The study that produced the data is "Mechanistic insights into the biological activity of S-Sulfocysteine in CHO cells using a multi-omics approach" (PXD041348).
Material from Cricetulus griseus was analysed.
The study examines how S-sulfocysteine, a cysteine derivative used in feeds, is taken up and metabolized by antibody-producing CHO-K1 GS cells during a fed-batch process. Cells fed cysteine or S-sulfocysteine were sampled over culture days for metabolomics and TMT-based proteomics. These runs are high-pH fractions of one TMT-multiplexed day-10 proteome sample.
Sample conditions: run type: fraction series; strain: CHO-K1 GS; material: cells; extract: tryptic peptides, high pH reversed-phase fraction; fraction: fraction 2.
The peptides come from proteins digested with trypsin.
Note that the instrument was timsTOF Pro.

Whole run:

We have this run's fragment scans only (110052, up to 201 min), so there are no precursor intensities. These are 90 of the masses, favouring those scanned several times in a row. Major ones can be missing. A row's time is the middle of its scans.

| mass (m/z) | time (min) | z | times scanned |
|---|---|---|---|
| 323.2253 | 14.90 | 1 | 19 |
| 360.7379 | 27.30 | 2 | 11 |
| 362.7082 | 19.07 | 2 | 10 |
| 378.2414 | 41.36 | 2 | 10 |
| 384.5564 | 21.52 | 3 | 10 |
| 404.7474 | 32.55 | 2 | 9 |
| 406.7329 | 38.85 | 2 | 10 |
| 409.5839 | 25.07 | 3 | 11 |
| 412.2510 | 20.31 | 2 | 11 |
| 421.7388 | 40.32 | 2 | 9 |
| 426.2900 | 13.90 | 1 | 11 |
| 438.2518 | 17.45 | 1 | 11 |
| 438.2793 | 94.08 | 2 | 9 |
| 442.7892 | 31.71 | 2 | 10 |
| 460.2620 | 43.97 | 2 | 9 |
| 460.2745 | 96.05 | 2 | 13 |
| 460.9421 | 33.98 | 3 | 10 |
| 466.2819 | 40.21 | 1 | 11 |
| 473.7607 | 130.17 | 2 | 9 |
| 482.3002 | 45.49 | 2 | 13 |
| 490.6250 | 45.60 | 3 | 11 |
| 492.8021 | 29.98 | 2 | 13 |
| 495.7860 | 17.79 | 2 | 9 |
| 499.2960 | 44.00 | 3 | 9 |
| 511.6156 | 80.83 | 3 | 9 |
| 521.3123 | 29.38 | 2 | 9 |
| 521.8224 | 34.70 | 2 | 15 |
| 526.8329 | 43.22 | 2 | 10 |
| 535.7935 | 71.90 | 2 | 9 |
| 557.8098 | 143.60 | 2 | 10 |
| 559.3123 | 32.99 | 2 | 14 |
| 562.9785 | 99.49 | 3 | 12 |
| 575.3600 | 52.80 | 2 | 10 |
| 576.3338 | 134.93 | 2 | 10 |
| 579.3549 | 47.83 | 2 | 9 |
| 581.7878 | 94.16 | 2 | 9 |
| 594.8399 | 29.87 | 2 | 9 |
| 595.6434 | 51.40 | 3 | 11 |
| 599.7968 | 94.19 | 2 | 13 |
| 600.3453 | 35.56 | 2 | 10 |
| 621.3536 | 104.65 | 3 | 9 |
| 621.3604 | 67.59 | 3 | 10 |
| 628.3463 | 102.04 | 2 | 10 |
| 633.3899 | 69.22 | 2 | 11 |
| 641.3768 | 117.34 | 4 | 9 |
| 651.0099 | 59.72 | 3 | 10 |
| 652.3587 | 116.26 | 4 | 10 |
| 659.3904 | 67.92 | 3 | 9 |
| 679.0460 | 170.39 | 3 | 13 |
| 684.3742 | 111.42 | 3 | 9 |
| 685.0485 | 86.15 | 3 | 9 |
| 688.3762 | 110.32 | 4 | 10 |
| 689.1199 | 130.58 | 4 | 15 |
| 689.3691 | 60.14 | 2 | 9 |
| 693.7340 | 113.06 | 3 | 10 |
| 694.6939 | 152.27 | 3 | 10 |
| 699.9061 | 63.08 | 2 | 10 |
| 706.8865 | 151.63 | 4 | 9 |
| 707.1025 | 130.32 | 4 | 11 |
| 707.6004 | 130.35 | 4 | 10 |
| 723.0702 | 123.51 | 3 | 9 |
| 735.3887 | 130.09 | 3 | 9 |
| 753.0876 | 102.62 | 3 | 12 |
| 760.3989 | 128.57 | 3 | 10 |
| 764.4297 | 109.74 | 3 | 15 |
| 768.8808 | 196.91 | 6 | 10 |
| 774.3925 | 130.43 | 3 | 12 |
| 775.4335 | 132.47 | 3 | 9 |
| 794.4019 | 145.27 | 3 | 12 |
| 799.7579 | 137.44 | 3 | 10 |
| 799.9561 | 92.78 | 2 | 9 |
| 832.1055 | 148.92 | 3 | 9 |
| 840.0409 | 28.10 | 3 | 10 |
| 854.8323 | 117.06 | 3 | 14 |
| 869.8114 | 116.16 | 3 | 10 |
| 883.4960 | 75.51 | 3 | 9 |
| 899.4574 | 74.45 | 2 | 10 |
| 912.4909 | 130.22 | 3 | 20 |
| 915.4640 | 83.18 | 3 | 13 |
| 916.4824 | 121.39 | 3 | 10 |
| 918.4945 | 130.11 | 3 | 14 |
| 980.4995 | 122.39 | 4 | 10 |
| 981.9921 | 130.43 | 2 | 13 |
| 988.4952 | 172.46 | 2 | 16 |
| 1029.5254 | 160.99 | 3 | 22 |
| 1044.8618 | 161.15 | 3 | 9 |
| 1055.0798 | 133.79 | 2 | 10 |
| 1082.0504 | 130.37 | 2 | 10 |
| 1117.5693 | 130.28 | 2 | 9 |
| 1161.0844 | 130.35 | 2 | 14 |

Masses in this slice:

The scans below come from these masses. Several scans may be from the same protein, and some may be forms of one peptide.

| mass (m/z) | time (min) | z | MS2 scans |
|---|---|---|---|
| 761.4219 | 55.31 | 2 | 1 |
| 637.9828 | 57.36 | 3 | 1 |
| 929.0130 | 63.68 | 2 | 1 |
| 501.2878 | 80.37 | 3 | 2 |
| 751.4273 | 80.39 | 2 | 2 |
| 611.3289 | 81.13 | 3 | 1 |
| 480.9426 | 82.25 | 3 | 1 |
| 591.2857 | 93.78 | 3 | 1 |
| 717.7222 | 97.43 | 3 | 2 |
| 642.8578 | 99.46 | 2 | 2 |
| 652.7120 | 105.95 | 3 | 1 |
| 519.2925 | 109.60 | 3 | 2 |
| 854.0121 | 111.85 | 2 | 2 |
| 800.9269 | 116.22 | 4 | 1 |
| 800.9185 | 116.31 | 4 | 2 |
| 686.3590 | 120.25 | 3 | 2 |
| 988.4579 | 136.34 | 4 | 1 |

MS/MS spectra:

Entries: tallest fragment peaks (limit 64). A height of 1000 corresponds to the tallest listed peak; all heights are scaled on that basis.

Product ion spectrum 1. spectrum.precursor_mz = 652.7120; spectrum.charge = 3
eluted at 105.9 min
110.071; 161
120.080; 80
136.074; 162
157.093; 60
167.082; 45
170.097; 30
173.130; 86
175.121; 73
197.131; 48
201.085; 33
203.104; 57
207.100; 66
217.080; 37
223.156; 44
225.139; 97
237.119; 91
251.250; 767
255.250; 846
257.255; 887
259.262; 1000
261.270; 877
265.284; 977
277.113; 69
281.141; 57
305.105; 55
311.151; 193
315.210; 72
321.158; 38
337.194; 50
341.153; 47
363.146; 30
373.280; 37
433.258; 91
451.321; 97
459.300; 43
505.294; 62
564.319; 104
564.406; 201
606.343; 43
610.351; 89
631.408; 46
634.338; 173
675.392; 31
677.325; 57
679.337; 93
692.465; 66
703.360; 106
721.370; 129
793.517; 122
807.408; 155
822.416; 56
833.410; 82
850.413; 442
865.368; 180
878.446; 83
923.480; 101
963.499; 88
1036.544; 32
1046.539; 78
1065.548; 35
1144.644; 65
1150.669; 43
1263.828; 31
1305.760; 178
Top hit: [TMTpro]-EAESELTVTQLK[TMTpro]
P(correct): 99%
Protein: Kanadaptin (Slc4a1ap, G3GW95)
Fragment annotation: 451.321 = y1, 505.294 = b2, 564.406 = y2, 606.343 = a3, 634.338 = b3, 692.465 = y3, 703.360 = b4-18, 721.370 = b4, 793.517 = y4, 822.416 = a5, 850.413 = b5, 963.499 = b6, 1046.539 = b7-18, 1305.760 = y9-17

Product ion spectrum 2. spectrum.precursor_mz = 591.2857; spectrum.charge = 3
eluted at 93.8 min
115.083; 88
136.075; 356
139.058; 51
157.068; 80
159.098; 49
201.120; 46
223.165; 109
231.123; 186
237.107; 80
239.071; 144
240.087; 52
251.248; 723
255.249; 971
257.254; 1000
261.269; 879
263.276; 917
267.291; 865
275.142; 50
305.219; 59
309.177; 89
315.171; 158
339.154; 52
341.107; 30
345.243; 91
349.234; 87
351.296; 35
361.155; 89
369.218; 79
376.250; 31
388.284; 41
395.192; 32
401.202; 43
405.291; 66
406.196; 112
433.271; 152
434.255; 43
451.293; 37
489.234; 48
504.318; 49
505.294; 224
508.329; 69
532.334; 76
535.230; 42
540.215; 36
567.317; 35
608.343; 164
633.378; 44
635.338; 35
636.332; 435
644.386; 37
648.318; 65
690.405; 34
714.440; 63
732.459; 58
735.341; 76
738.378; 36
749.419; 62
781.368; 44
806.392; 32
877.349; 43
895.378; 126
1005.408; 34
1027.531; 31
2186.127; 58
Top hit: [TMTpro]-EAMIQC[Carbamidomethyl]SLEAC[Carbamidomethyl]R
P(correct): 90%
Protein: Kanadaptin (Slc4a1ap, G3GW95)
Fragment annotation: 434.255 = b1, 505.294 = b2, 535.230 = y4, 608.343 = a3, 636.332 = b3, 648.318 = y5, 735.341 = y6, 749.419 = b4, 877.349 = y7-18, 895.378 = y7, 1005.408 = y8-18

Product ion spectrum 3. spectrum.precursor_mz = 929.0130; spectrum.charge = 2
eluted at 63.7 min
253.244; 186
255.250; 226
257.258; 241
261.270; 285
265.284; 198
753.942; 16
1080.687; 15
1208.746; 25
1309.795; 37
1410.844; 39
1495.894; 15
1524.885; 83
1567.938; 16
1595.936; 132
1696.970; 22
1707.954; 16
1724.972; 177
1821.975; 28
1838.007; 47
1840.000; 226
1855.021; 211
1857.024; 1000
Top hit: [TMTpro]-K[TMTpro]TELQTTNAEN
P(correct): 99%
Protein: Kanadaptin (Slc4a1ap, G3GW95)
Fragment annotation: 753.942 = b8-18(2+), 1080.687 = b4, 1208.746 = b5, 1309.795 = b6, 1410.844 = b7, 1524.885 = b8, 1595.936 = b9, 1696.970 = a10, 1724.972 = b10, 1857.024 = precursor

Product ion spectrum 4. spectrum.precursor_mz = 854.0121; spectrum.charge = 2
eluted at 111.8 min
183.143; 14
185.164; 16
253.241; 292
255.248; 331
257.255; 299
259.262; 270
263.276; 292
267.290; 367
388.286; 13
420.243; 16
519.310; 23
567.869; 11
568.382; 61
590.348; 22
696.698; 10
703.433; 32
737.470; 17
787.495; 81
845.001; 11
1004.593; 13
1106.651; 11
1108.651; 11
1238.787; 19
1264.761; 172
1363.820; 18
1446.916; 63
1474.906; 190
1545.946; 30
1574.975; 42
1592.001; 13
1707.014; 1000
Top hit: [TMTpro]-DVAIK[TMTpro]EPLVD
P(correct): 90%
Protein: type I protein arginine methyltransferase (Prmt1, G3IHC7)
Fragment annotation: 420.243 = b1, 519.310 = b2, 590.348 = b3, 703.433 = b4, 787.495 = b9(2+), 845.001 = precursor-18(2+), 1004.593 = y6, 1264.761 = b6, 1446.916 = a8, 1474.906 = b8, 1707.014 = precursor

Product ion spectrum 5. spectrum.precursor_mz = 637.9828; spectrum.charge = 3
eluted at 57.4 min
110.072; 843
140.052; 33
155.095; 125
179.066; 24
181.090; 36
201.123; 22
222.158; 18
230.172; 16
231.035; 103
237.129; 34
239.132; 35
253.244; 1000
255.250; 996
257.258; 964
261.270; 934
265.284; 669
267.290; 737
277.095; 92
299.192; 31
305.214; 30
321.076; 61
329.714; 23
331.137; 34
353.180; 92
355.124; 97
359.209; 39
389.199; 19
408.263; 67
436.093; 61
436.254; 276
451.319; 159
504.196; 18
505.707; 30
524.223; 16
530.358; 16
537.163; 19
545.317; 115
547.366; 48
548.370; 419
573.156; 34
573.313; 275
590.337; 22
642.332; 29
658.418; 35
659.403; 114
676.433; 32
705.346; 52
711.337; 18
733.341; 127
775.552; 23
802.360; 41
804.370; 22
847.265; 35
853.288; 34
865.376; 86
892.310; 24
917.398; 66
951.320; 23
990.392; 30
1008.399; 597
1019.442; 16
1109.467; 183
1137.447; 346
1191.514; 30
Top hit: [TMTpro]-MHC[Carbamidomethyl]C[Carbamidomethyl]DEVQPK[TMTpro]
P(correct): 99%
Protein: DNA replication licensing factor MCM6 (Mcm6, A0A8C2MPK3)
Fragment annotation: 110.072 = immonium H, 305.214 = whole tag, 408.263 = a1, 436.093 = internal-C[Carbamidomethyl]C[Carbamidomethyl]D, 436.254 = b1, 451.319 = y1, 530.358 = y2-18, 545.317 = a2, 548.370 = y2, 573.156 = internal-HC[Carbamidomethyl]C[Carbamidomethyl]D, 573.313 = b2, 658.418 = y3-18, 659.403 = y3-17, 676.433 = y3, 705.346 = a3, 733.341 = b3, 990.392 = b5-18, 1008.399 = b5, 1137.447 = b6

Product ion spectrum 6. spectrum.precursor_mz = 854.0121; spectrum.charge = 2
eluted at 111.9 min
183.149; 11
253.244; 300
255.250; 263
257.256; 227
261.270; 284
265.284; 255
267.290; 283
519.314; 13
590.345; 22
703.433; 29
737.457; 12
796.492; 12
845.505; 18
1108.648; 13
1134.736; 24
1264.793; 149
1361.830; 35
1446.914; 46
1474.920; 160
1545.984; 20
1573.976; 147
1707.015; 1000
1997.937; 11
Same precursor as scan 4 and at about the same time. The peaks in common include scan 4's b2, b3, b4 and b8.
Top hit: [TMTpro]-DVAIK[TMTpro]EPLVD
P(correct): 99%
Protein: type I protein arginine methyltransferase (Prmt1, G3IHC7)
Fragment annotation: 519.314 = b2, 590.345 = b3, 703.433 = b4, 845.505 = precursor-17(2+), 1264.793 = b6, 1361.830 = b7, 1446.914 = a8, 1474.920 = b8, 1545.984 = a9, 1573.976 = b9, 1707.015 = precursor

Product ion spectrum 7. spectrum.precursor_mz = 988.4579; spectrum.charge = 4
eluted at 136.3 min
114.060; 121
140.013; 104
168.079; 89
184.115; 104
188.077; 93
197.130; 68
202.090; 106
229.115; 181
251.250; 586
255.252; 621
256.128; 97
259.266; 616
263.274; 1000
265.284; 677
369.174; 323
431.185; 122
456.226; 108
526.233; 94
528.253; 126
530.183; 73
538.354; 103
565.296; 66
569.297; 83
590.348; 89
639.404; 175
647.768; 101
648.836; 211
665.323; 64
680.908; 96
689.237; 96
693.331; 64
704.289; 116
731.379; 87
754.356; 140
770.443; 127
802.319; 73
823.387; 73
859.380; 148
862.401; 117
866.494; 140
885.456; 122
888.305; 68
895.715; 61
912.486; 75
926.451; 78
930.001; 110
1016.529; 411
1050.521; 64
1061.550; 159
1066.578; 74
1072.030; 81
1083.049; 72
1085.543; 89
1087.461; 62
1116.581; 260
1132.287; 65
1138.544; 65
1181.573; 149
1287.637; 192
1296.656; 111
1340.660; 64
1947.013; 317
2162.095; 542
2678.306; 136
Top hit: [Acetyl]-AAAEAANC[Carbamidomethyl]IMEVSC[Carbamidomethyl]AQAESSEK[TMTpro]PNAEDMTSK[TMTpro]
P(correct): 90%
Protein: type I protein arginine methyltransferase (Prmt1, G3IHC7)
Fragment annotation: 256.128 = b3, 538.354 = y2, 639.404 = y3, 648.836 = y9(2+), 770.443 = y4, 885.456 = y5, 926.451 = y20(3+), 1016.529 = y13(2+), 1072.030 = y14-18(2+), 1085.543 = y7, 1116.581 = y15(2+), 1181.573 = y8-18, 1287.637 = y18-17(2+), 1296.656 = y9, 2678.306 = y19

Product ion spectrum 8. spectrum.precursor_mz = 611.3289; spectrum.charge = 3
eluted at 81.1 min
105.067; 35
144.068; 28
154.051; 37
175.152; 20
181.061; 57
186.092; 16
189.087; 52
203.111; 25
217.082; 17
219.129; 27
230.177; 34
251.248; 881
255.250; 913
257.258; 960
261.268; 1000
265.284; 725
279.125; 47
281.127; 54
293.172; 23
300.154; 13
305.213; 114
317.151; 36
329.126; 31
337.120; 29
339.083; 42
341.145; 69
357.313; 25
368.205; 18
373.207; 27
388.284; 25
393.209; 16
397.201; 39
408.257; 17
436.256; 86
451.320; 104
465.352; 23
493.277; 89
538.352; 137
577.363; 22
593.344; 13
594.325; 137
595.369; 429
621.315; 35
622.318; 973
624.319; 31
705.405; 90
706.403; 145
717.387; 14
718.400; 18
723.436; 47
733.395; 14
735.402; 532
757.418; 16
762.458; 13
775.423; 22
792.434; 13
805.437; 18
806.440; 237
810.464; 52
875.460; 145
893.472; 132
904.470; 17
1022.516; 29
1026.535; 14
Top hit: [TMTpro]-MGELASESQGSK[TMTpro]
P(correct): 99%
Protein: BAR/IMD domain-containing adapter protein 2 (BAIAP2, Q60437)
Fragment annotation: 300.154 = internal-GEL, 305.213 = whole tag, 408.257 = a1, 436.256 = b1, 451.320 = y1, 493.277 = b2, 538.352 = y2, 577.363 = y3-18, 594.325 = a3, 595.369 = y3, 622.318 = b3, 706.403 = y4-17, 717.387 = b4-18, 723.436 = y4, 735.402 = b4, 806.440 = b5, 810.464 = y5, 875.460 = b6-18, 893.472 = b6, 1022.516 = b7, 1026.535 = y7

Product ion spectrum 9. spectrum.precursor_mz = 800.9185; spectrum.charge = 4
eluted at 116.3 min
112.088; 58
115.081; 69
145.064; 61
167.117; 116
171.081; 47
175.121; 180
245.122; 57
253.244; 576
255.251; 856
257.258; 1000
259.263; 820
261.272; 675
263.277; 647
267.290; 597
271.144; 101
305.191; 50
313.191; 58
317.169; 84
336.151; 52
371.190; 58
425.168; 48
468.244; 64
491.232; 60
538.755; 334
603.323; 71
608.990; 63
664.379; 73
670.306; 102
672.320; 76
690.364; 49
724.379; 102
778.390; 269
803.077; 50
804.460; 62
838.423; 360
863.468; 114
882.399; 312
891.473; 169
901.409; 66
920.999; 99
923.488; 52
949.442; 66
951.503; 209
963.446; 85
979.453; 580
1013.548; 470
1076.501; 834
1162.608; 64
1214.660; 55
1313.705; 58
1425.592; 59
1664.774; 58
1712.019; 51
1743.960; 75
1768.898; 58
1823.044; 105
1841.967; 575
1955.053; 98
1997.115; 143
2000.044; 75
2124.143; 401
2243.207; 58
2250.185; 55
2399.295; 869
Top hit: [TMTpro]-SSSTGNLLDK[TMTpro]DDLAVPPPDYGTSSR
P(correct): 90%
Protein: BAR/IMD domain-containing adapter protein 2 (BAIAP2, Q60437)
Fragment annotation: 112.088 = immonium R-17, 175.121 = y1, 245.122 = y2-17, 538.755 = y10(2+), 670.306 = y6, 724.379 = b5, 778.390 = internal-DK[TMTpro]DD, 838.423 = b6, 882.399 = y8, 951.503 = b7, 979.453 = y9, 1013.548 = b14(2+), 1076.501 = y10, 1162.608 = b9-17, 1841.967 = b12, 1955.053 = b13, 2250.185 = y18, 2399.295 = b18-17

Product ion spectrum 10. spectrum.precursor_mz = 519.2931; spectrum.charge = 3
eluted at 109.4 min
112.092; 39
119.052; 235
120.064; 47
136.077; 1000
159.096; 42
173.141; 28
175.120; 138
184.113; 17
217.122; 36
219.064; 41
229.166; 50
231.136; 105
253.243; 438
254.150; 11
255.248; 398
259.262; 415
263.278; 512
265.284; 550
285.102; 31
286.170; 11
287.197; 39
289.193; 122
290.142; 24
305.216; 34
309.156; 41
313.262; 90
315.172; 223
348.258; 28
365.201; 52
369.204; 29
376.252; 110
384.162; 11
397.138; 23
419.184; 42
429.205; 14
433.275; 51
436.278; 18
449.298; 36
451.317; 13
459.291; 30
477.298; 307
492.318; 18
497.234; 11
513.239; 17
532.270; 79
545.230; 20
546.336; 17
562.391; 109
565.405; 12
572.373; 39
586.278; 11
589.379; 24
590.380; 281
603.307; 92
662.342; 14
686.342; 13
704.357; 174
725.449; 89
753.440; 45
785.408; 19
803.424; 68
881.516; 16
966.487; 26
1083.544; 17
Top hit: [TMTpro]-ATLYVTAIEDR
P(correct): 99%
Protein: type I protein arginine methyltransferase (Prmt1, G3IHC7)
Fragment annotation: 136.077 = immonium Y, 175.120 = y1, 290.142 = y2, 305.216 = whole tag, 348.258 = a1, 376.252 = b1, 419.184 = y3, 449.298 = a2, 459.291 = b2-18, 477.298 = b2, 532.270 = y4, 562.391 = a3, 572.373 = b3-18, 586.278 = y5-17, 590.380 = b3, 603.307 = y5, 686.342 = y6-18, 704.357 = y6, 725.449 = a4, 753.440 = b4, 785.408 = y7-18, 803.424 = y7, 966.487 = y8

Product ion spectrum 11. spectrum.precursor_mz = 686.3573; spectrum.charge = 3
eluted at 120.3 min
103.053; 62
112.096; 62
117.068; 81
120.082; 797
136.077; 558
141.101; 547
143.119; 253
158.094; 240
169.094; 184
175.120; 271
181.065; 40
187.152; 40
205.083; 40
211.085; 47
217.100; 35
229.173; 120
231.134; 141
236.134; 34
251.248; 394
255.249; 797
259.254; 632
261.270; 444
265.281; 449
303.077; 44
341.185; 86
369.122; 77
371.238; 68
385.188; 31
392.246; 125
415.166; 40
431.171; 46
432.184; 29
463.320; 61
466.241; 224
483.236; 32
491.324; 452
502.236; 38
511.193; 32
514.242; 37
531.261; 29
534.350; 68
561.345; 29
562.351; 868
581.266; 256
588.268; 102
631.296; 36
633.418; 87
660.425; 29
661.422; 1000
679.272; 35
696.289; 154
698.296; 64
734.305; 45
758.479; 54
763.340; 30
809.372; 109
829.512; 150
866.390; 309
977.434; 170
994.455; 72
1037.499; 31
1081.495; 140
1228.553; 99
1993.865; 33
Top hit: [TMTpro]-SVAVPAFSQGLDDYGAR
P(correct): 99%
Protein: BAR/IMD domain-containing adapter protein 2 (BAIAP2, Q60437)
Fragment annotation: 120.082 = immonium F, 136.077 = immonium Y, 158.094 = y1-17, 175.120 = y1, 392.246 = b1, 463.320 = a2, 466.241 = y4, 491.324 = b2, 534.350 = a3, 562.351 = b3, 581.266 = y5, 661.422 = b4, 679.272 = y6-17, 696.289 = y6, 758.479 = b5, 809.372 = y7, 829.512 = b6, 866.390 = y8, 977.434 = y9-17, 994.455 = y9, 1081.495 = y10, 1228.553 = y11

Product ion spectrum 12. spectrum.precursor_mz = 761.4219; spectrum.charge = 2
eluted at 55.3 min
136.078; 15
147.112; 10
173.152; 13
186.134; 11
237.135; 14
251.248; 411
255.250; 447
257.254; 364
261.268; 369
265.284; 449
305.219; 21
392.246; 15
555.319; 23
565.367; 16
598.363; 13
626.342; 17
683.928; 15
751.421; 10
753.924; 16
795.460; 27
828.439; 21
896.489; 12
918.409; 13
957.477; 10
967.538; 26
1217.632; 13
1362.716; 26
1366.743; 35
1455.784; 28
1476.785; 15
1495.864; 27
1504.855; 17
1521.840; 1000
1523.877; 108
Top hit: [TMTpro]-SYATTENK[TMTpro]
P(correct): 85%
Protein: BAR/IMD domain-containing adapter protein 2 (BAIAP2, Q60437)
Fragment annotation: 136.078 = immonium Y, 392.246 = b1, 555.319 = b2, 565.367 = y2, 598.363 = a3, 626.342 = b3, 795.460 = y4, 828.439 = b5, 896.489 = y5, 957.477 = b6, 967.538 = y6, 1521.840 = precursor

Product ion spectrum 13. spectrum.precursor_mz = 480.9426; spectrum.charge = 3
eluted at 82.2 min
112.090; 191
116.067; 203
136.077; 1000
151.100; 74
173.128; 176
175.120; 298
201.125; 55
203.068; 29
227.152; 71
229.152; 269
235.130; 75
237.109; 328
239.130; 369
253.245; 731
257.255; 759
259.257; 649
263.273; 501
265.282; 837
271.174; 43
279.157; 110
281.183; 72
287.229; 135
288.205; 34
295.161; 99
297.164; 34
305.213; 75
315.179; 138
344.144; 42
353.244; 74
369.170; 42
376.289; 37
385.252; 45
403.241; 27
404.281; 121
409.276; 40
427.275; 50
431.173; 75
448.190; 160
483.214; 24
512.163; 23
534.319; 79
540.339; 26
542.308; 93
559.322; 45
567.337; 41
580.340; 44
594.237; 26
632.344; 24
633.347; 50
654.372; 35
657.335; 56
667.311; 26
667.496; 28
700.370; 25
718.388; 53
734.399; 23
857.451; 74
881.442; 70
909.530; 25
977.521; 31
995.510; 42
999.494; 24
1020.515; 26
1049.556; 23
Top hit: [TMTpro]-VYSLDDIRR
P(correct): 95%
Protein: DNA replication licensing factor MCM6 (Mcm6, A0A8C2MPK3)
Fragment annotation: 136.077 = immonium Y, 175.120 = y1, 305.213 = whole tag, 344.144 = internal-LDD, 376.289 = a1, 404.281 = b1, 427.275 = y3-17, 431.173 = internal-SLDD, 542.308 = y4-17, 559.322 = y4, 567.337 = b2, 654.372 = b3, 657.335 = y5-17, 857.451 = y7-17, 1020.515 = y8-17

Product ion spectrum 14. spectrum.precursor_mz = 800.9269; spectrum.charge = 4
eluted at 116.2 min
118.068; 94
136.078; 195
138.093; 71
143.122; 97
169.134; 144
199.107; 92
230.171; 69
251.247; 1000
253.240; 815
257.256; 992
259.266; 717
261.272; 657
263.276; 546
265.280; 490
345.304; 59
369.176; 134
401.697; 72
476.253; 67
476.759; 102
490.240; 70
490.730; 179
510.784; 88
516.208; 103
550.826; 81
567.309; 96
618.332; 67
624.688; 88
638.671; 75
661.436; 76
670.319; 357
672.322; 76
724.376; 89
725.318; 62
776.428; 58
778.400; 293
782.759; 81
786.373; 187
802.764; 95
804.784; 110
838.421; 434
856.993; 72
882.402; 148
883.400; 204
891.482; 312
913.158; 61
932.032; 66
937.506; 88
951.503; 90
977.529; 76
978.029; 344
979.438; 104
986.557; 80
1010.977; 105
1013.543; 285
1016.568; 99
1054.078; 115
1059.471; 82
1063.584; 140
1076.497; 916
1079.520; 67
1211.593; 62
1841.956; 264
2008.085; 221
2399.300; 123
The same precursor as scan 9 and at about the same time. The peaks in common include that scan's b6, b7, b12, b14(2+), y6, y8, y9 and y10.
Top hit: [TMTpro]-SSSTGNLLDK[TMTpro]DDLAVPPPDYGTSSR
P(correct): 90%
Protein: BAR/IMD domain-containing adapter protein 2 (BAIAP2, Q60437)
Fragment annotation: 136.078 = immonium Y, 670.319 = y6, 724.376 = b5, 786.373 = y15-18(2+), 838.421 = b6, 882.402 = y8, 951.503 = b7, 978.029 = b13(2+), 979.438 = y9, 1013.543 = b14(2+), 1054.078 = b15-18(2+), 1059.471 = y10-17, 1076.497 = y10, 1841.956 = b12, 2008.085 = b14-18, 2399.300 = b18-17

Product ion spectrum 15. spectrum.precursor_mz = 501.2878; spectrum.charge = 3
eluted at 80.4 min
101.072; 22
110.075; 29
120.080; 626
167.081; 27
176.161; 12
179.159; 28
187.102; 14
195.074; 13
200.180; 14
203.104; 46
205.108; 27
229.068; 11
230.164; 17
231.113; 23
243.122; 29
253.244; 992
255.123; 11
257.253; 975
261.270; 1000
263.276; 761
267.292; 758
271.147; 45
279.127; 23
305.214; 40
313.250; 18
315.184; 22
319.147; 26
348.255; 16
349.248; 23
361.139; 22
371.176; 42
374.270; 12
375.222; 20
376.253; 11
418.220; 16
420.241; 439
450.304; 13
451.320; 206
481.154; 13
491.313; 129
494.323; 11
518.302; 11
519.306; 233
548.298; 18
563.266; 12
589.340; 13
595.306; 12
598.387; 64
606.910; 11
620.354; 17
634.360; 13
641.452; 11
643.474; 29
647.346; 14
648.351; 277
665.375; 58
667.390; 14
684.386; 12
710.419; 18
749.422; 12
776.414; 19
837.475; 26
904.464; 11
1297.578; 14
Top hit: [TMTpro]-DVEQQFK[TMTpro]
P(correct): 99%
Protein: DNA replication licensing factor MCM6 (Mcm6, A0A8C2MPK3)
Fragment annotation: 101.072 = immonium Q, 120.080 = immonium F, 305.214 = whole tag, 420.241 = b1, 451.320 = y1, 491.313 = a2, 519.306 = b2, 598.387 = y2, 620.354 = a3, 648.351 = b3, 776.414 = b4, 837.475 = y4-17, 904.464 = b5

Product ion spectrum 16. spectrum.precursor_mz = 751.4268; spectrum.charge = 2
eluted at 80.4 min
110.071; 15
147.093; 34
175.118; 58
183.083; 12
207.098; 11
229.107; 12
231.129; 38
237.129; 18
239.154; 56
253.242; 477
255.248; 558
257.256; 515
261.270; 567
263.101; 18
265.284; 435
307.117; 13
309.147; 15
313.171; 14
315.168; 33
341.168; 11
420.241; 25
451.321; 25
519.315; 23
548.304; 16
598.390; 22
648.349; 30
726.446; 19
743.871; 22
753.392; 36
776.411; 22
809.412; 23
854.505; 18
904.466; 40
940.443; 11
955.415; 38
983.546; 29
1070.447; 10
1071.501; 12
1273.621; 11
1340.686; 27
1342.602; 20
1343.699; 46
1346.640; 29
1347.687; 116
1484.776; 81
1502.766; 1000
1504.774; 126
Same neutral mass as scan 15, at another charge and at about the same time. Shared peaks include scan 15's b1, b2, b3, b4, b5, y1 and y2.
Top hit: [TMTpro]-DVEQQFK[TMTpro]
P(correct): 90%
Protein: DNA replication licensing factor MCM6 (Mcm6, A0A8C2MPK3)
Fragment annotation: 420.241 = b1, 451.321 = y1, 519.315 = b2, 598.390 = y2, 648.349 = b3, 726.446 = y3, 776.411 = b4, 854.505 = y4, 904.466 = b5, 983.546 = y5

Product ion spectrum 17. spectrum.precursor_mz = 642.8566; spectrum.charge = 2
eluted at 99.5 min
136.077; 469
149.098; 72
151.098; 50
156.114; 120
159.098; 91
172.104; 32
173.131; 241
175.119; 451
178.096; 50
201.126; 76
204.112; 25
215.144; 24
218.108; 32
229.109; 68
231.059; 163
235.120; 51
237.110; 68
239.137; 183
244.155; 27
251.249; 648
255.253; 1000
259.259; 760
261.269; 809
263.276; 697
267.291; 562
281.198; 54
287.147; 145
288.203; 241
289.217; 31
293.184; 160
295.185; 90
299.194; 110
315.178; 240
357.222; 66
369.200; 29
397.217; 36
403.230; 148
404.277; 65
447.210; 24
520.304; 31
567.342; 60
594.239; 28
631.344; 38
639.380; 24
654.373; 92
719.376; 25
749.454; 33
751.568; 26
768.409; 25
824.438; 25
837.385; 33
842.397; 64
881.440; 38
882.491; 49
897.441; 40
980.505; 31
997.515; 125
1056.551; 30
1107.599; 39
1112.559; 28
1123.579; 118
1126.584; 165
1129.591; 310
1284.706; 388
Against scan 13, the neutral mass is about 156.11 Da lighter. Shared peaks include that scan's b1, b2, b3 and y1.
Top hit: [TMTpro]-VYSLDDIR
P(correct): 99%
Protein: DNA replication licensing factor MCM6 (Mcm6, A0A8C2MPK3)
Fragment annotation: 136.077 = immonium Y, 175.119 = y1, 288.203 = y2, 403.230 = y3, 404.277 = b1, 567.342 = b2, 631.344 = y5, 654.373 = b3, 749.454 = b4-18, 881.440 = y7, 882.491 = b5, 997.515 = b6, 1284.706 = precursor

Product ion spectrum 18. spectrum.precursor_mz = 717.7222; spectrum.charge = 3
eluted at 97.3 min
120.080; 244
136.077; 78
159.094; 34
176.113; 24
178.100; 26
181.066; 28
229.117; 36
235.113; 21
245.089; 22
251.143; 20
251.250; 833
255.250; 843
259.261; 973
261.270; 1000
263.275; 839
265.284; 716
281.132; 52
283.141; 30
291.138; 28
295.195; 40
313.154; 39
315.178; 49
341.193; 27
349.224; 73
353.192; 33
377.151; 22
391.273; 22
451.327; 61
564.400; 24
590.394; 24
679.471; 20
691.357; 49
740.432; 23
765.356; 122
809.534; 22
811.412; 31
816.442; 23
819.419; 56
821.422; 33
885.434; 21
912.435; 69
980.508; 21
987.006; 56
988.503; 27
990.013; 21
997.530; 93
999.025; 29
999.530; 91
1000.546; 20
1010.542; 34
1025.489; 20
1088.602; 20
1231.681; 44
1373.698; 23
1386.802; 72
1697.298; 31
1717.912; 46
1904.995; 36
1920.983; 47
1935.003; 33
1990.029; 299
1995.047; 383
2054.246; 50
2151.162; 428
Top hit: no reliable match

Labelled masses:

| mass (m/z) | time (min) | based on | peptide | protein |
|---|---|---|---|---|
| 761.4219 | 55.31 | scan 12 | [TMTpro]-SYATTENK[TMTpro] | BAIAP2 |
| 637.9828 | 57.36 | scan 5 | [TMTpro]-MHC[Carbamidomethyl]C[Carbamidomethyl]DEVQPK[TMTpro] | Mcm6 |
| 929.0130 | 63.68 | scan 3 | [TMTpro]-K[TMTpro]TELQTTNAEN | Slc4a1ap |
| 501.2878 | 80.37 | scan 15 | [TMTpro]-DVEQQFK[TMTpro] | Mcm6 |
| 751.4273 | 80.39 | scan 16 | [TMTpro]-DVEQQFK[TMTpro] | Mcm6 |
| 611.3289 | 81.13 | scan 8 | [TMTpro]-MGELASESQGSK[TMTpro] | BAIAP2 |
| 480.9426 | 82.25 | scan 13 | [TMTpro]-VYSLDDIRR | Mcm6 |
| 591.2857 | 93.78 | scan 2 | [TMTpro]-EAMIQC[Carbamidomethyl]SLEAC[Carbamidomethyl]R | Slc4a1ap |
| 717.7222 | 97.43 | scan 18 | unlabelled | - |
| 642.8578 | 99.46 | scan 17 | [TMTpro]-VYSLDDIR | Mcm6 |
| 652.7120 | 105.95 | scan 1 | [TMTpro]-EAESELTVTQLK[TMTpro] | Slc4a1ap |
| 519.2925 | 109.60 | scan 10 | [TMTpro]-ATLYVTAIEDR | Prmt1 |
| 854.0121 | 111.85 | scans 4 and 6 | [TMTpro]-DVAIK[TMTpro]EPLVD | Prmt1 |
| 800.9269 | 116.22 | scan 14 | [TMTpro]-SSSTGNLLDK[TMTpro]DDLAVPPPDYGTSSR | BAIAP2 |
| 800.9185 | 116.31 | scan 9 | [TMTpro]-SSSTGNLLDK[TMTpro]DDLAVPPPDYGTSSR | BAIAP2 |
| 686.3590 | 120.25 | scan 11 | [TMTpro]-SVAVPAFSQGLDDYGAR | BAIAP2 |
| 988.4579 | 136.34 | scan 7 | [Acetyl]-AAAEAANC[Carbamidomethyl]IMEVSC[Carbamidomethyl]AQAESSEK[TMTpro]PNAEDMTSK[TMTpro] | Prmt1 |

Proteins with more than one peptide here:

- Scans 1, 2 and 3: 3 peptides of Kanadaptin (Slc4a1ap, G3GW95). These scans cover residues 228-239, 371-382 and 534-544 of its 742 residues.
- Scans 4, 6, 7 and 10: 3 peptides of type I protein arginine methyltransferase (Prmt1, G3IHC7). These scans cover residues 2-32, 178-188 and 211-220 of its 353 residues.
- Scans 5, 13, 15, 16 and 17: 4 peptides of DNA replication licensing factor MCM6 (Mcm6, A0A8C2MPK3). These scans cover residues 167-173, 566-574 and 634-643 of its 821 residues.
- Scans 8, 9, 11, 12 and 14: 4 peptides of BAR/IMD domain-containing adapter protein 2 (BAIAP2, Q60437). These scans cover residues 59-70, 353-360, 453-477 and 493-509 of its 521 residues.